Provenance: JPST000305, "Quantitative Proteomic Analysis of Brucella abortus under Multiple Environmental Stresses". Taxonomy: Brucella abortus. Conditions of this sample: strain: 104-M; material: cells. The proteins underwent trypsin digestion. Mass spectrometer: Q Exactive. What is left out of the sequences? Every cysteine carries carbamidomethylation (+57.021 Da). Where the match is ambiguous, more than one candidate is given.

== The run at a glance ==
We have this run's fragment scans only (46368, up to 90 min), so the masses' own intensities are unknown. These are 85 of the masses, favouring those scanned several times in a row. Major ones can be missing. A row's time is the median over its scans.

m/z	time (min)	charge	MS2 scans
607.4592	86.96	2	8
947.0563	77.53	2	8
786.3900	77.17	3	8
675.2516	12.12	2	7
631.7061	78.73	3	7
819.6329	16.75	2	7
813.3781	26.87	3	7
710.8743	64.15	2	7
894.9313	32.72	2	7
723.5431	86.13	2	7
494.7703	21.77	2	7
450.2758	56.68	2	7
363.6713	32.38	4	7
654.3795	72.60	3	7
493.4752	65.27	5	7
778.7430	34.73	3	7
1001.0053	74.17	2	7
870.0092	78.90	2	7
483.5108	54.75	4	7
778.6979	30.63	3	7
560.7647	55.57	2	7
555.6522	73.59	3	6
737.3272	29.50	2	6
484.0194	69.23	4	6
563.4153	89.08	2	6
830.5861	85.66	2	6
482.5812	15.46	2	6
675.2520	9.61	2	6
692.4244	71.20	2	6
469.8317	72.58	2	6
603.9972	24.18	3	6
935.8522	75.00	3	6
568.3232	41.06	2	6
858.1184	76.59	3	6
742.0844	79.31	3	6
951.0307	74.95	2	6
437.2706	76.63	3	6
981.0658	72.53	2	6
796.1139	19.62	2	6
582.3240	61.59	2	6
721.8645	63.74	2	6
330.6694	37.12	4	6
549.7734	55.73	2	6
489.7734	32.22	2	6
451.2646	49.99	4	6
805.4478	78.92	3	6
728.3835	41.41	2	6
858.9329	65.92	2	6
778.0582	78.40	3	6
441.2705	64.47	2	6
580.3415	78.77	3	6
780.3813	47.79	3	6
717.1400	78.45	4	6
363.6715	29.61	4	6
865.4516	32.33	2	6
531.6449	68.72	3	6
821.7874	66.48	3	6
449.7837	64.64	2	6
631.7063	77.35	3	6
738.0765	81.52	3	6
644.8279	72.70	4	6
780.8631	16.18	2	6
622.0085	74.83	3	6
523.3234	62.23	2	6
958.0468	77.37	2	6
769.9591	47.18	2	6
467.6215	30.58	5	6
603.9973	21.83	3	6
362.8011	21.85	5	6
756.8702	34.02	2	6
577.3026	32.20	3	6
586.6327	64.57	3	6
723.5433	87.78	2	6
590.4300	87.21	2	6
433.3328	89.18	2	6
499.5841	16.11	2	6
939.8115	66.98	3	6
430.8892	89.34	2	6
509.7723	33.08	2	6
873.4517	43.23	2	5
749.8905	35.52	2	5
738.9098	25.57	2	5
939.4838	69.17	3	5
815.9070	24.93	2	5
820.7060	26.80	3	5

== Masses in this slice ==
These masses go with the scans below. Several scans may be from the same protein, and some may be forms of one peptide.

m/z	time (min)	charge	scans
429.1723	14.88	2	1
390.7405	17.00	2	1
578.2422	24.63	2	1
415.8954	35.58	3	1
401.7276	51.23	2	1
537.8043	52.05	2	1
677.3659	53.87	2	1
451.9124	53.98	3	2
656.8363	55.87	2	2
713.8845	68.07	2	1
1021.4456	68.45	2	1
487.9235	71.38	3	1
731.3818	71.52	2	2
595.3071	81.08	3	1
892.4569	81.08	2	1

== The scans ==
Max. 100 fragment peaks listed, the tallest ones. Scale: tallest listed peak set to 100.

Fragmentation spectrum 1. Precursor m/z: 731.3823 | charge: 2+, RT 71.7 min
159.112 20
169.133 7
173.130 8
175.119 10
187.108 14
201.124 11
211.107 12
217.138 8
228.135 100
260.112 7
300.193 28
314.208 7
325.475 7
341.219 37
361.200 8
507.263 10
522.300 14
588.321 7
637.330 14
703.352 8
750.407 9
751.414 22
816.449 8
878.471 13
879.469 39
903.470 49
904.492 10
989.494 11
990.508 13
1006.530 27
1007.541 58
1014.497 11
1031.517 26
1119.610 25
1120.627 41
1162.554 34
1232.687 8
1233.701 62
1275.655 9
ID: SVIMQSLDNLWR
Conf.: 99%
Protein: Protein translocase subunit SecA (secA, Q57AV4)
Assignments: {"a_2+": 159.112, "y_1+": 175.119, "b_2+": 187.108, "b_3+": 300.193, "y_2+": 361.200, "y_8-H2O++": 507.263, "y_4+": 588.321, "y_5+": 703.352, "y_6+": 816.449, "y_7+": 903.470, "y_8-NH3+": 1014.497, "y_8+": 1031.517, "y_9+": 1162.554, "y_10+": 1275.655}

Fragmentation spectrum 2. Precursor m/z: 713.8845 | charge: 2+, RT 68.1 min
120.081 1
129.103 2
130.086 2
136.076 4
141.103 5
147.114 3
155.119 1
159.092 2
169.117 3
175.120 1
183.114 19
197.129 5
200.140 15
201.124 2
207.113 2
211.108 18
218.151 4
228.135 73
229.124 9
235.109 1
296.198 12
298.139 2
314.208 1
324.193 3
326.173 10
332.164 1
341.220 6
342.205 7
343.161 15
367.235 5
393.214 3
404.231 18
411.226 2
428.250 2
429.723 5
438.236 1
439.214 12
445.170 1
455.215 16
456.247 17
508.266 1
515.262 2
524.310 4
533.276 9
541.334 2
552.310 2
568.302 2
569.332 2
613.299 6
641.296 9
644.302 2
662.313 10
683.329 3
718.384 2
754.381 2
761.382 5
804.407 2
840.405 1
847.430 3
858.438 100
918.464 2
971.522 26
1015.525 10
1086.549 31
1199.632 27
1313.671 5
ID: LNLDLPVEEWAK
Conf.: 99%
Protein: Protein translocase subunit SecA (secA, Q57AV4)
Assignments: {"y_1-H2O+": 129.103, "y_1-NH3+": 130.086, "y_1+": 147.114, "imm W": 159.092, "int PV": 197.129, "a_2+": 200.140, "y_2-NH3+": 201.124, "b_2-NH3+": 211.108, "y_2+": 218.151, "b_2+": 228.135, "b_3-NH3+": 324.193, "int DLP": 326.173, "b_3+": 341.220, "int LDL": 342.205, "int NLD": 343.161, "y_3+": 404.231, "a_4+": 428.250, "y_7++": 429.723, "b_4-H2O+": 438.236, "int EEW": 445.170, "int PVEE": 455.215, "b_4+": 456.247, "y_4-H2O+": 515.262, "y_4+": 533.276, "a_5+": 541.334, "b_5-NH3+": 552.310, "b_5+": 569.332, "int PVEEW": 641.296, "y_5-H2O+": 644.302, "y_5+": 662.313, "y_6+": 761.382, "y_7+": 858.438, "y_8+": 971.522, "y_9+": 1086.549, "y_10+": 1199.632, "y_11+": 1313.671}
Looks chimeric with: YALPAYYIVAPAEASSNLAR [z=3] - y_1+ 175.120, b_2+ 235.109, y_7+ 718.384, y_8+ 847.430, y_9+ 918.464, y_10+ 1015.525

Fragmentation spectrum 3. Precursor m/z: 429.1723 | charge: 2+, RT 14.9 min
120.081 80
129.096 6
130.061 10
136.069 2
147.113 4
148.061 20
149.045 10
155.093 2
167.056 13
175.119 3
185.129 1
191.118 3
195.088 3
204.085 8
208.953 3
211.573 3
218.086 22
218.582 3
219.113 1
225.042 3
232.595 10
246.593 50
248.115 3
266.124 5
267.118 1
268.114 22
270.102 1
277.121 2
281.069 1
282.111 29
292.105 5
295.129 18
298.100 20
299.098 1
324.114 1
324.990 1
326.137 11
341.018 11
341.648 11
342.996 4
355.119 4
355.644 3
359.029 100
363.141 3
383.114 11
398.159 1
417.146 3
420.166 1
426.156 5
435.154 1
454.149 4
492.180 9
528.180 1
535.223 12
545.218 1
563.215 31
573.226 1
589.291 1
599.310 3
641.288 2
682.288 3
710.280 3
ID: HCHGAFE
Conf.: 50%
Protein: Protein translocase subunit SecA (secA, Q57AV4), if the peptide is right
Assignments: {"imm F": 120.081, "y_1+": 148.061, "int AF-CO": 191.118, "int HG": 195.088, "int AF": 219.113, "b_4++": 246.593, "int HGA": 266.124, "a_2+": 270.102, "y_2-H2O+": 277.121, "b_5++": 282.111, "y_2+": 295.129, "b_2+": 298.100, "int CHG": 355.119, "b_6++": 355.644, "b_3-H2O+": 417.146, "parent-H2O++": 420.166, "int CHGA": 426.156, "b_3+": 435.154, "b_4+": 492.180, "a_5+": 535.223, "b_5+": 563.215, "a_6+": 682.288, "b_6+": 710.280}

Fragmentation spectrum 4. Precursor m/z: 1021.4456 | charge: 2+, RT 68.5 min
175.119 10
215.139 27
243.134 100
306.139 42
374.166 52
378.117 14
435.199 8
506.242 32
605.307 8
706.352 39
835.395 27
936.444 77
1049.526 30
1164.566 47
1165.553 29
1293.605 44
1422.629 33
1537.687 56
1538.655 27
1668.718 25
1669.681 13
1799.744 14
ID: LEMMDEEDLTETVAEMR
Conf.: 99%
Protein: Protein translocase subunit SecA (secA, Q57AV4)
Assignments: {"y_1+": 175.119, "a_2+": 215.139, "b_2+": 243.134, "int MMD": 378.117, "y_3+": 435.199, "y_4+": 506.242, "y_5+": 605.307, "y_6+": 706.352, "y_7+": 835.395, "y_8+": 936.444, "y_9+": 1049.526, "y_10+": 1164.566, "y_11+": 1293.605, "y_12+": 1422.629, "y_13+": 1537.687, "y_14+": 1668.718, "y_15+": 1799.744}

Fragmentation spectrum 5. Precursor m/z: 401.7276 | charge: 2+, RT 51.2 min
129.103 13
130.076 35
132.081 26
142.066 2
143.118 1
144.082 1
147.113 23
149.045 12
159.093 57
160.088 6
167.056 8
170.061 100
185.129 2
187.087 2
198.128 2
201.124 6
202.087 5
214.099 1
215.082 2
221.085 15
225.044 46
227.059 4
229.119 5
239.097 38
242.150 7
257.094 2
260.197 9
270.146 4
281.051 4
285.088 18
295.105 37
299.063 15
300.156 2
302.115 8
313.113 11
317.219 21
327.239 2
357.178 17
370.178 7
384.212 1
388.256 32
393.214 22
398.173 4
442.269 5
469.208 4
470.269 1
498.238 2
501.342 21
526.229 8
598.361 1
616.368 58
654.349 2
ID: WDIAGLK
Conf.: 99%
Protein: Protein translocase subunit SecA (secA, Q57AV4)
Assignments: {"y_1-H2O+": 129.103, "y_1+": 147.113, "imm W": 159.093, "int IAG": 242.150, "y_2+": 260.197, "int DIA": 300.156, "b_2+": 302.115, "y_3+": 317.219, "int DIAG": 357.178, "y_4+": 388.256, "parent-NH3++": 393.214, "y_5+": 501.342, "y_6-H2O+": 598.361, "y_6+": 616.368}

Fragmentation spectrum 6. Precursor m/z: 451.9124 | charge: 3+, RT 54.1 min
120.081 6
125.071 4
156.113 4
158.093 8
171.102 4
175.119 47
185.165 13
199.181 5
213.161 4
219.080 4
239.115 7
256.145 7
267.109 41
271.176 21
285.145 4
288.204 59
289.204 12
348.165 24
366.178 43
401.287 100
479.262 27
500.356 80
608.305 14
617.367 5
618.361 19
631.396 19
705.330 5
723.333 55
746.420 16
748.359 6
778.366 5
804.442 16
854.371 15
ID: HEVIEDMVILR
Conf.: 99%
Protein: Protein translocase subunit SecA (secA, Q57AV4)
Assignments: {"y_1-NH3+": 158.093, "y_1+": 175.119, "int VI-CO": 185.165, "int VI": 213.161, "a_2+": 239.115, "b_2+": 267.109, "y_2-NH3+": 271.176, "y_2+": 288.204, "b_3-H2O+": 348.165, "b_3+": 366.178, "y_3+": 401.287, "b_4+": 479.262, "y_4+": 500.356, "b_5+": 608.305, "y_5+": 631.396, "b_6+": 723.333, "y_6+": 746.420, "b_7+": 854.371}

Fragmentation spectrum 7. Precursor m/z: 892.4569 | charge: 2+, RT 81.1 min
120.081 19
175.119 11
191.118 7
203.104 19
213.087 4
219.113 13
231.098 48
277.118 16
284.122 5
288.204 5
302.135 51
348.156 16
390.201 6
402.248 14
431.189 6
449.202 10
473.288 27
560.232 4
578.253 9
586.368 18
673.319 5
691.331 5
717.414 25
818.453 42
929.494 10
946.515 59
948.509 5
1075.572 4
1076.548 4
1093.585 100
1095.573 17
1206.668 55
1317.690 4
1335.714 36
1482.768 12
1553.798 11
ID: TEAFELFQTMLANLR
Conf.: 99%
Protein: Protein translocase subunit SecA (secA, Q57AV4)
Assignments: {"imm F": 120.081, "y_1+": 175.119, "int AF-CO": 191.118, "a_2+": 203.104, "b_2-H2O+": 213.087, "int AF": 219.113, "b_2+": 231.098, "int FE": 277.118, "b_3-H2O+": 284.122, "y_2+": 288.204, "b_3+": 302.135, "int EAF": 348.156, "int FEL": 390.201, "y_3+": 402.248, "b_4-H2O+": 431.189, "b_4+": 449.202, "y_4+": 473.288, "b_5-H2O+": 560.232, "b_5+": 578.253, "y_5+": 586.368, "b_6-H2O+": 673.319, "b_6+": 691.331, "y_6+": 717.414, "y_7+": 818.453, "y_8-NH3+": 929.494, "y_8+": 946.515, "y_9-H2O+": 1075.572, "y_9-NH3+": 1076.548, "y_9+": 1093.585, "y_10+": 1206.668, "y_11-H2O+": 1317.690, "y_11+": 1335.714, "y_12+": 1482.768}

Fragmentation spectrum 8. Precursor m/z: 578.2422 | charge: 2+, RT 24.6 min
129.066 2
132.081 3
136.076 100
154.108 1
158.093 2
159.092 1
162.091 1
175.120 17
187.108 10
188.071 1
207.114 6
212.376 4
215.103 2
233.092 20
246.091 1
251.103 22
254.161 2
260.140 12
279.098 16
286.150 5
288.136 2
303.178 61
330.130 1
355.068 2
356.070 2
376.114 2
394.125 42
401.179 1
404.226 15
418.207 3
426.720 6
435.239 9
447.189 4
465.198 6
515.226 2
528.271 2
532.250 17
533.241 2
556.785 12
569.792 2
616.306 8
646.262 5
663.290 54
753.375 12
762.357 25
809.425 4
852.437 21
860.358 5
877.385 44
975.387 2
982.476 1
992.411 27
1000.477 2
ID: YDDVMNDQR
Conf.: 99%
Protein: Protein translocase subunit SecA (secA, Q57AV4)
Assignments: {"imm Y": 136.076, "y_1-NH3+": 158.093, "y_1+": 175.120, "int DV-CO": 187.108, "int DV": 215.103, "int MN": 246.091, "a_2+": 251.103, "b_2+": 279.098, "y_2-NH3+": 286.150, "y_2+": 303.178, "int DDV": 330.130, "b_3-H2O+": 376.114, "b_3+": 394.125, "y_3-NH3+": 401.179, "y_3+": 418.207, "y_4-NH3+": 515.226, "y_4+": 532.250, "y_5-NH3+": 646.262, "y_5+": 663.290, "y_6+": 762.357, "y_7-NH3+": 860.358, "y_7+": 877.385, "y_8-NH3+": 975.387, "y_8+": 992.411}

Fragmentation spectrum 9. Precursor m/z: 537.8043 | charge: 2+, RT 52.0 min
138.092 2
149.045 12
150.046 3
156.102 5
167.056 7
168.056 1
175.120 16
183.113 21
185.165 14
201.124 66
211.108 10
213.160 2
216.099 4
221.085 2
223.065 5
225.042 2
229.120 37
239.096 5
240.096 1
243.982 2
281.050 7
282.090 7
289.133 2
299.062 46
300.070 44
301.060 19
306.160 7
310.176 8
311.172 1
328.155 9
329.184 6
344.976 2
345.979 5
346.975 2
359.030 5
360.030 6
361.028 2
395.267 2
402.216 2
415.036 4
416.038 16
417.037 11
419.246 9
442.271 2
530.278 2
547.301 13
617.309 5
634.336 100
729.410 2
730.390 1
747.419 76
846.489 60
ID: EVVISQLMR
Conf.: 99%
Protein: Protein translocase subunit SecA (secA, Q57AV4)
Assignments: {"y_1+": 175.120, "int VI-CO": 185.165, "a_2+": 201.124, "b_2-H2O+": 211.108, "int VI": 213.160, "int SQ": 216.099, "b_2+": 229.120, "y_2-NH3+": 289.133, "y_2+": 306.160, "b_3-H2O+": 310.176, "int ISQ-H2O": 311.172, "int ISQ": 329.184, "y_3-NH3+": 402.216, "y_3+": 419.246, "int ISQL": 442.271, "y_4-NH3+": 530.278, "y_4+": 547.301, "y_5-NH3+": 617.309, "y_5+": 634.336, "y_6-H2O+": 729.410, "y_6-NH3+": 730.390, "y_6+": 747.419, "y_7+": 846.489}

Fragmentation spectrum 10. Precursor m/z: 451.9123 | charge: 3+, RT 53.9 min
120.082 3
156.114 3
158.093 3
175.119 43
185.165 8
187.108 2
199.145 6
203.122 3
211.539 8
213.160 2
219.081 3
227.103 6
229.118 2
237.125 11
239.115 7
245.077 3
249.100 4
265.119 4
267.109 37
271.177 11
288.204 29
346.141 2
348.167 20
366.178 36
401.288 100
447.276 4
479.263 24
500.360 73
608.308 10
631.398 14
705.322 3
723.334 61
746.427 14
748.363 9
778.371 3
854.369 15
Same precursor as scan 6 and at about the same time. Shared peaks include that scan's b_6+, b_7+, y_1+, y_2+, y_3+, y_4+, y_5+ and y_6+.
ID: HEVIEDMVILR
Conf.: 99%
Protein: Protein translocase subunit SecA (secA, Q57AV4)
Assignments: {"y_1-NH3+": 158.093, "y_1+": 175.119, "int VI-CO": 185.165, "int VI": 213.160, "int EV": 229.118, "a_2+": 239.115, "int ED": 245.077, "b_2-H2O+": 249.100, "b_2+": 267.109, "y_2-NH3+": 271.177, "y_2+": 288.204, "int DMV": 346.141, "b_3-H2O+": 348.167, "b_3+": 366.178, "y_3+": 401.288, "b_4+": 479.263, "y_4+": 500.360, "b_5+": 608.308, "y_5+": 631.398, "b_6-H2O+": 705.322, "b_6+": 723.334, "y_6+": 746.427, "b_7+": 854.369}

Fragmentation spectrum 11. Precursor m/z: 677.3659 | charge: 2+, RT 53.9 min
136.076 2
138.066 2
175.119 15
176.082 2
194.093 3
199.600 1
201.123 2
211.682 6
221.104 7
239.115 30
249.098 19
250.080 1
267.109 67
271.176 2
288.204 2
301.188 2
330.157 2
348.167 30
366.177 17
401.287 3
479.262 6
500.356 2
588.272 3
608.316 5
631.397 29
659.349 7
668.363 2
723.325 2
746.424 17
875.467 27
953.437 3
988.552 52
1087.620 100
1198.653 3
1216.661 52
The same neutral mass as scan 6, at another charge and at about the same time. Recurring here: scan 6's b_4+, b_6+, y_1+, y_2+, y_3+, y_4+, y_5+ and y_6+.
ID: HEVIEDMVILR
Conf.: 99%
Protein: Protein translocase subunit SecA (secA, Q57AV4)
Assignments: {"y_1+": 175.119, "a_2+": 239.115, "b_2-H2O+": 249.098, "b_2+": 267.109, "y_2-NH3+": 271.176, "y_2+": 288.204, "b_3-H2O+": 348.167, "b_3+": 366.177, "y_3+": 401.287, "b_4+": 479.262, "y_4+": 500.356, "y_5+": 631.397, "parent-H2O++": 668.363, "b_6+": 723.325, "y_6+": 746.424, "y_7+": 875.467, "b_8+": 953.437, "y_8+": 988.552, "y_9+": 1087.620, "y_10-H2O+": 1198.653, "y_10+": 1216.661}

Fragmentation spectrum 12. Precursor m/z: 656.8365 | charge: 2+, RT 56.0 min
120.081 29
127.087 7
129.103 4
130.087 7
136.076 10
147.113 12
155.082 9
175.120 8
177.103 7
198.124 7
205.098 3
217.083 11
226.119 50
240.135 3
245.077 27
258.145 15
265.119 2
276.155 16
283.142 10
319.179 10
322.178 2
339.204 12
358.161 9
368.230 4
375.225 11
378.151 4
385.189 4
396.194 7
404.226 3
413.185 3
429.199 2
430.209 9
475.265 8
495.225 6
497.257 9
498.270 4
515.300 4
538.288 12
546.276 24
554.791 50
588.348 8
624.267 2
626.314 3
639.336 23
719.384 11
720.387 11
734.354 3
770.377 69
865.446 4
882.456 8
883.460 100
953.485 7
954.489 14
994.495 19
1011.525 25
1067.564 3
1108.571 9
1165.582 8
ID: FGPQIMTYVEK
Conf.: 99%
Protein: Protein translocase subunit SecA (secA, Q57AV4)
Assignments: {"imm F": 120.081, "int GP-CO": 127.087, "y_1-H2O+": 129.103, "y_1-NH3+": 130.087, "imm Y": 136.076, "y_1+": 147.113, "int GP": 155.082, "a_2+": 177.103, "int PQ-CO": 198.124, "b_2+": 205.098, "int PQ": 226.119, "y_2-H2O+": 258.145, "int TY": 265.119, "y_2+": 276.155, "int GPQ": 283.142, "int PQI": 339.204, "y_3+": 375.225, "b_4-NH3+": 413.185, "b_4+": 430.209, "int MTYV": 495.225, "y_8-H2O++": 497.257, "y_4+": 538.288, "y_9-NH3++": 546.276, "y_9++": 554.791, "y_5+": 639.336, "int PQIMTY": 734.354, "y_6+": 770.377, "y_7-H2O+": 865.446, "y_7+": 883.460, "y_8-NH3+": 994.495, "y_8+": 1011.525, "y_9+": 1108.571}

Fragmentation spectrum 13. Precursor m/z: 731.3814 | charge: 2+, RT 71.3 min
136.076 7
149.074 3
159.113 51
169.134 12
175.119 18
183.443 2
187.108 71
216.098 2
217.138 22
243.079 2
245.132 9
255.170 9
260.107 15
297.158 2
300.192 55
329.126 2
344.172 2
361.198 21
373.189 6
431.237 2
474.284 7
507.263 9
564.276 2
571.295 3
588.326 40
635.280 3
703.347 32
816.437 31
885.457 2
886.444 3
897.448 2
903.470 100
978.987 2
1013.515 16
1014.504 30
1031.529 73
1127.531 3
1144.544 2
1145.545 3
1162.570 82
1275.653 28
The same precursor as scan 1 and at about the same time. The peaks in common include scan 1's y_2+, y_4+, y_5+, y_6+, y_7+, y_8+, y_9+ and y_10+.
ID: SVIMQSLDNLWR
Conf.: 99%
Protein: Protein translocase subunit SecA (secA, Q57AV4)
Assignments: {"a_2+": 159.113, "y_1+": 175.119, "b_2+": 187.108, "int QS": 216.098, "int IM-CO": 217.138, "int IM": 245.132, "int MQ": 260.107, "b_3+": 300.192, "y_2-NH3+": 344.172, "y_2+": 361.198, "int IMQ": 373.189, "b_4+": 431.237, "y_3+": 474.284, "y_8-H2O++": 507.263, "y_4-NH3+": 571.295, "y_4+": 588.326, "y_5+": 703.347, "y_6+": 816.437, "y_7-H2O+": 885.457, "y_7-NH3+": 886.444, "y_7+": 903.470, "y_8-H2O+": 1013.515, "y_8-NH3+": 1014.504, "y_8+": 1031.529, "y_9-NH3+": 1145.545, "y_9+": 1162.570, "y_10+": 1275.653}

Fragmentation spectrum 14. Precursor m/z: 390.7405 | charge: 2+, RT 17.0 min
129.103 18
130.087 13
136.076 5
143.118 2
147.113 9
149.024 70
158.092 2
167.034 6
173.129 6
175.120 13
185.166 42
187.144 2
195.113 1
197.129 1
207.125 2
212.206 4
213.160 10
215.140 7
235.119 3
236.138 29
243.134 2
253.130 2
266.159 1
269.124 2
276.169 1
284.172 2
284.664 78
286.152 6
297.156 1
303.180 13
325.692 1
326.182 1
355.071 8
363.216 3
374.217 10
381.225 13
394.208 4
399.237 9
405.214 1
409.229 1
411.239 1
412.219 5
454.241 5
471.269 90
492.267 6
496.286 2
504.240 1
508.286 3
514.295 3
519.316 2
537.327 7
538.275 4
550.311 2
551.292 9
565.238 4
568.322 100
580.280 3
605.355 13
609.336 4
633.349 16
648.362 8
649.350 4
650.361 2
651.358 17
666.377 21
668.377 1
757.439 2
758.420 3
ID: IVPPAQR
Conf.: 99%
Protein: Protein translocase subunit SecA (secA, Q57AV4)
Assignments: {"y_1-NH3+": 158.092, "y_1+": 175.120, "a_2+": 185.166, "int PP": 195.113, "int VP": 197.129, "b_2+": 213.160, "y_4++": 236.138, "y_5++": 284.664, "y_2-NH3+": 286.152, "int PAQ": 297.156, "y_2+": 303.180, "y_3+": 374.217, "int PPAQ": 394.208, "y_4-NH3+": 454.241, "y_4+": 471.269, "y_5-NH3+": 551.292, "y_5+": 568.322, "y_6-NH3+": 650.361}

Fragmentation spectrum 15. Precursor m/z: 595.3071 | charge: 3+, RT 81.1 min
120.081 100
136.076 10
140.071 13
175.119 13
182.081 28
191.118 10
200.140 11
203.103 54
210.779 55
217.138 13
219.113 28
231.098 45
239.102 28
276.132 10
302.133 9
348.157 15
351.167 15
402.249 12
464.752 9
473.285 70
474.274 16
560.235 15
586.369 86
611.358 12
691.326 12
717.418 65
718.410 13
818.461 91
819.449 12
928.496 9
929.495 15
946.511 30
The same neutral mass as scan 7, at another charge and at about the same time. Shared peaks include that scan's b_6+, y_1+, y_3+, y_4+, y_5+, y_6+, y_7+ and y_8+.
ID: TEAFELFQTMLANLR
Conf.: 99%
Protein: Protein translocase subunit SecA (secA, Q57AV4)
Assignments: {"imm F": 120.081, "y_1+": 175.119, "int AF-CO": 191.118, "a_2+": 203.103, "int AF": 219.113, "b_2+": 231.098, "b_3+": 302.133, "int EAF": 348.157, "y_3+": 402.249, "y_8-H2O++": 464.752, "y_4+": 473.285, "b_5-H2O+": 560.235, "y_5+": 586.369, "b_6+": 691.326, "y_6+": 717.418, "y_7+": 818.461, "y_8-H2O+": 928.496, "y_8-NH3+": 929.495, "y_8+": 946.511}

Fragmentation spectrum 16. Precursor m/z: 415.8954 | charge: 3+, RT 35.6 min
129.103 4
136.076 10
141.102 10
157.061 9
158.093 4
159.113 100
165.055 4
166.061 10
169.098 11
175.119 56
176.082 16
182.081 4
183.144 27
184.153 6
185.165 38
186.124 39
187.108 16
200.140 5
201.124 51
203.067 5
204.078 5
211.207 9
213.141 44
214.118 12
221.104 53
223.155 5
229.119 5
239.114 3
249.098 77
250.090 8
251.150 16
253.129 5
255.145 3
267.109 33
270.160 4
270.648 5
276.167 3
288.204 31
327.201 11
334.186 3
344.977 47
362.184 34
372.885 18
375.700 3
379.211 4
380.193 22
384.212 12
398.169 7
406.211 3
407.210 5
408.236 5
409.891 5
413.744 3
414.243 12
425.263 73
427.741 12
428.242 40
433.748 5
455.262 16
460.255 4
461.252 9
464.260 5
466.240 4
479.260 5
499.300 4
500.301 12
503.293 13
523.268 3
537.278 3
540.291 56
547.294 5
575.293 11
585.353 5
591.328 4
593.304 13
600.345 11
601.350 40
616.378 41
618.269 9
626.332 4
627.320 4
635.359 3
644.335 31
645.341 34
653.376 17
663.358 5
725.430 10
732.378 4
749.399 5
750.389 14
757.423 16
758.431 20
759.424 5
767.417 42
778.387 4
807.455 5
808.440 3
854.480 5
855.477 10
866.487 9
ID: EHLVNLDHLR
Conf.: 99%
Protein: Protein translocase subunit SecA (secA, Q57AV4)
Assignments: {"y_1-NH3+": 158.093, "y_1+": 175.119, "a_2+": 239.114, "b_2-H2O+": 249.098, "b_2+": 267.109, "y_4++": 270.648, "y_2+": 288.204, "int LVN": 327.201, "b_3-H2O+": 362.184, "y_9+++": 372.885, "y_6-NH3++": 375.700, "b_3+": 380.193, "y_6++": 384.212, "y_3-NH3+": 408.236, "parent-H2O+++": 409.891, "y_3+": 425.263, "y_7++": 433.748, "b_4-H2O+": 461.252, "int HLVN": 464.260, "b_4+": 479.260, "y_4-NH3+": 523.268, "y_4+": 540.291, "b_5-H2O+": 575.293, "b_5+": 593.304, "y_5-H2O+": 635.359, "y_5+": 653.376, "y_6-H2O+": 749.399, "y_6-NH3+": 750.389, "y_6+": 767.417, "y_7+": 866.487}

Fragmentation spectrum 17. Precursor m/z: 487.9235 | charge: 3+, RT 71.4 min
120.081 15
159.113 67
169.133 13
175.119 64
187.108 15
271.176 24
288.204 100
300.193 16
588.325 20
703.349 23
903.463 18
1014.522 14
The same neutral mass as scan 13, in a different charge state and at about the same time. Recurring here: that scan's b_2+, b_3+, y_1+, y_4+, y_5+ and y_7+.
ID: SVIMQSLDNLWR
Conf.: 99%
Protein: Protein translocase subunit SecA (secA, Q57AV4)
Assignments: {"a_2+": 159.113, "y_1+": 175.119, "b_2+": 187.108, "b_3+": 300.193, "y_4+": 588.325, "y_5+": 703.349, "y_7+": 903.463}

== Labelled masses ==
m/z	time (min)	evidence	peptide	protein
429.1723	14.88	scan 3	HCHGAFE (uncertain)	secA, if the peptide is right
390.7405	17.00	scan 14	IVPPAQR	secA
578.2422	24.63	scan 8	YDDVMNDQR	secA
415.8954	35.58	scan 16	EHLVNLDHLR	secA
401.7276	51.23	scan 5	WDIAGLK	secA
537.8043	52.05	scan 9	EVVISQLMR	secA
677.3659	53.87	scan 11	HEVIEDMVILR	secA
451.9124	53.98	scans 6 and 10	HEVIEDMVILR	secA
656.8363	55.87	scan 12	FGPQIMTYVEK	secA
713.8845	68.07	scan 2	LNLDLPVEEWAK	secA
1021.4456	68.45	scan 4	LEMMDEEDLTETVAEMR	secA
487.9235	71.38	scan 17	SVIMQSLDNLWR	secA
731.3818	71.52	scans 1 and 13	SVIMQSLDNLWR	secA
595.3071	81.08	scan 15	TEAFELFQTMLANLR	secA
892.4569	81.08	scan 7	TEAFELFQTMLANLR	secA

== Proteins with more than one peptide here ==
- Scans 1, 2, 4, 5, 6, 7, 8, 9, 10, 11, 12, 13, 14, 15, 16 and 17: 11 peptides of Protein translocase subunit SecA (secA, Q57AV4). These scans cover residues 644-652, 660-687, 697-703, 710-721, 749-781, 800-823 and 867-873 of its 906 residues. Scan 3 may belong here too.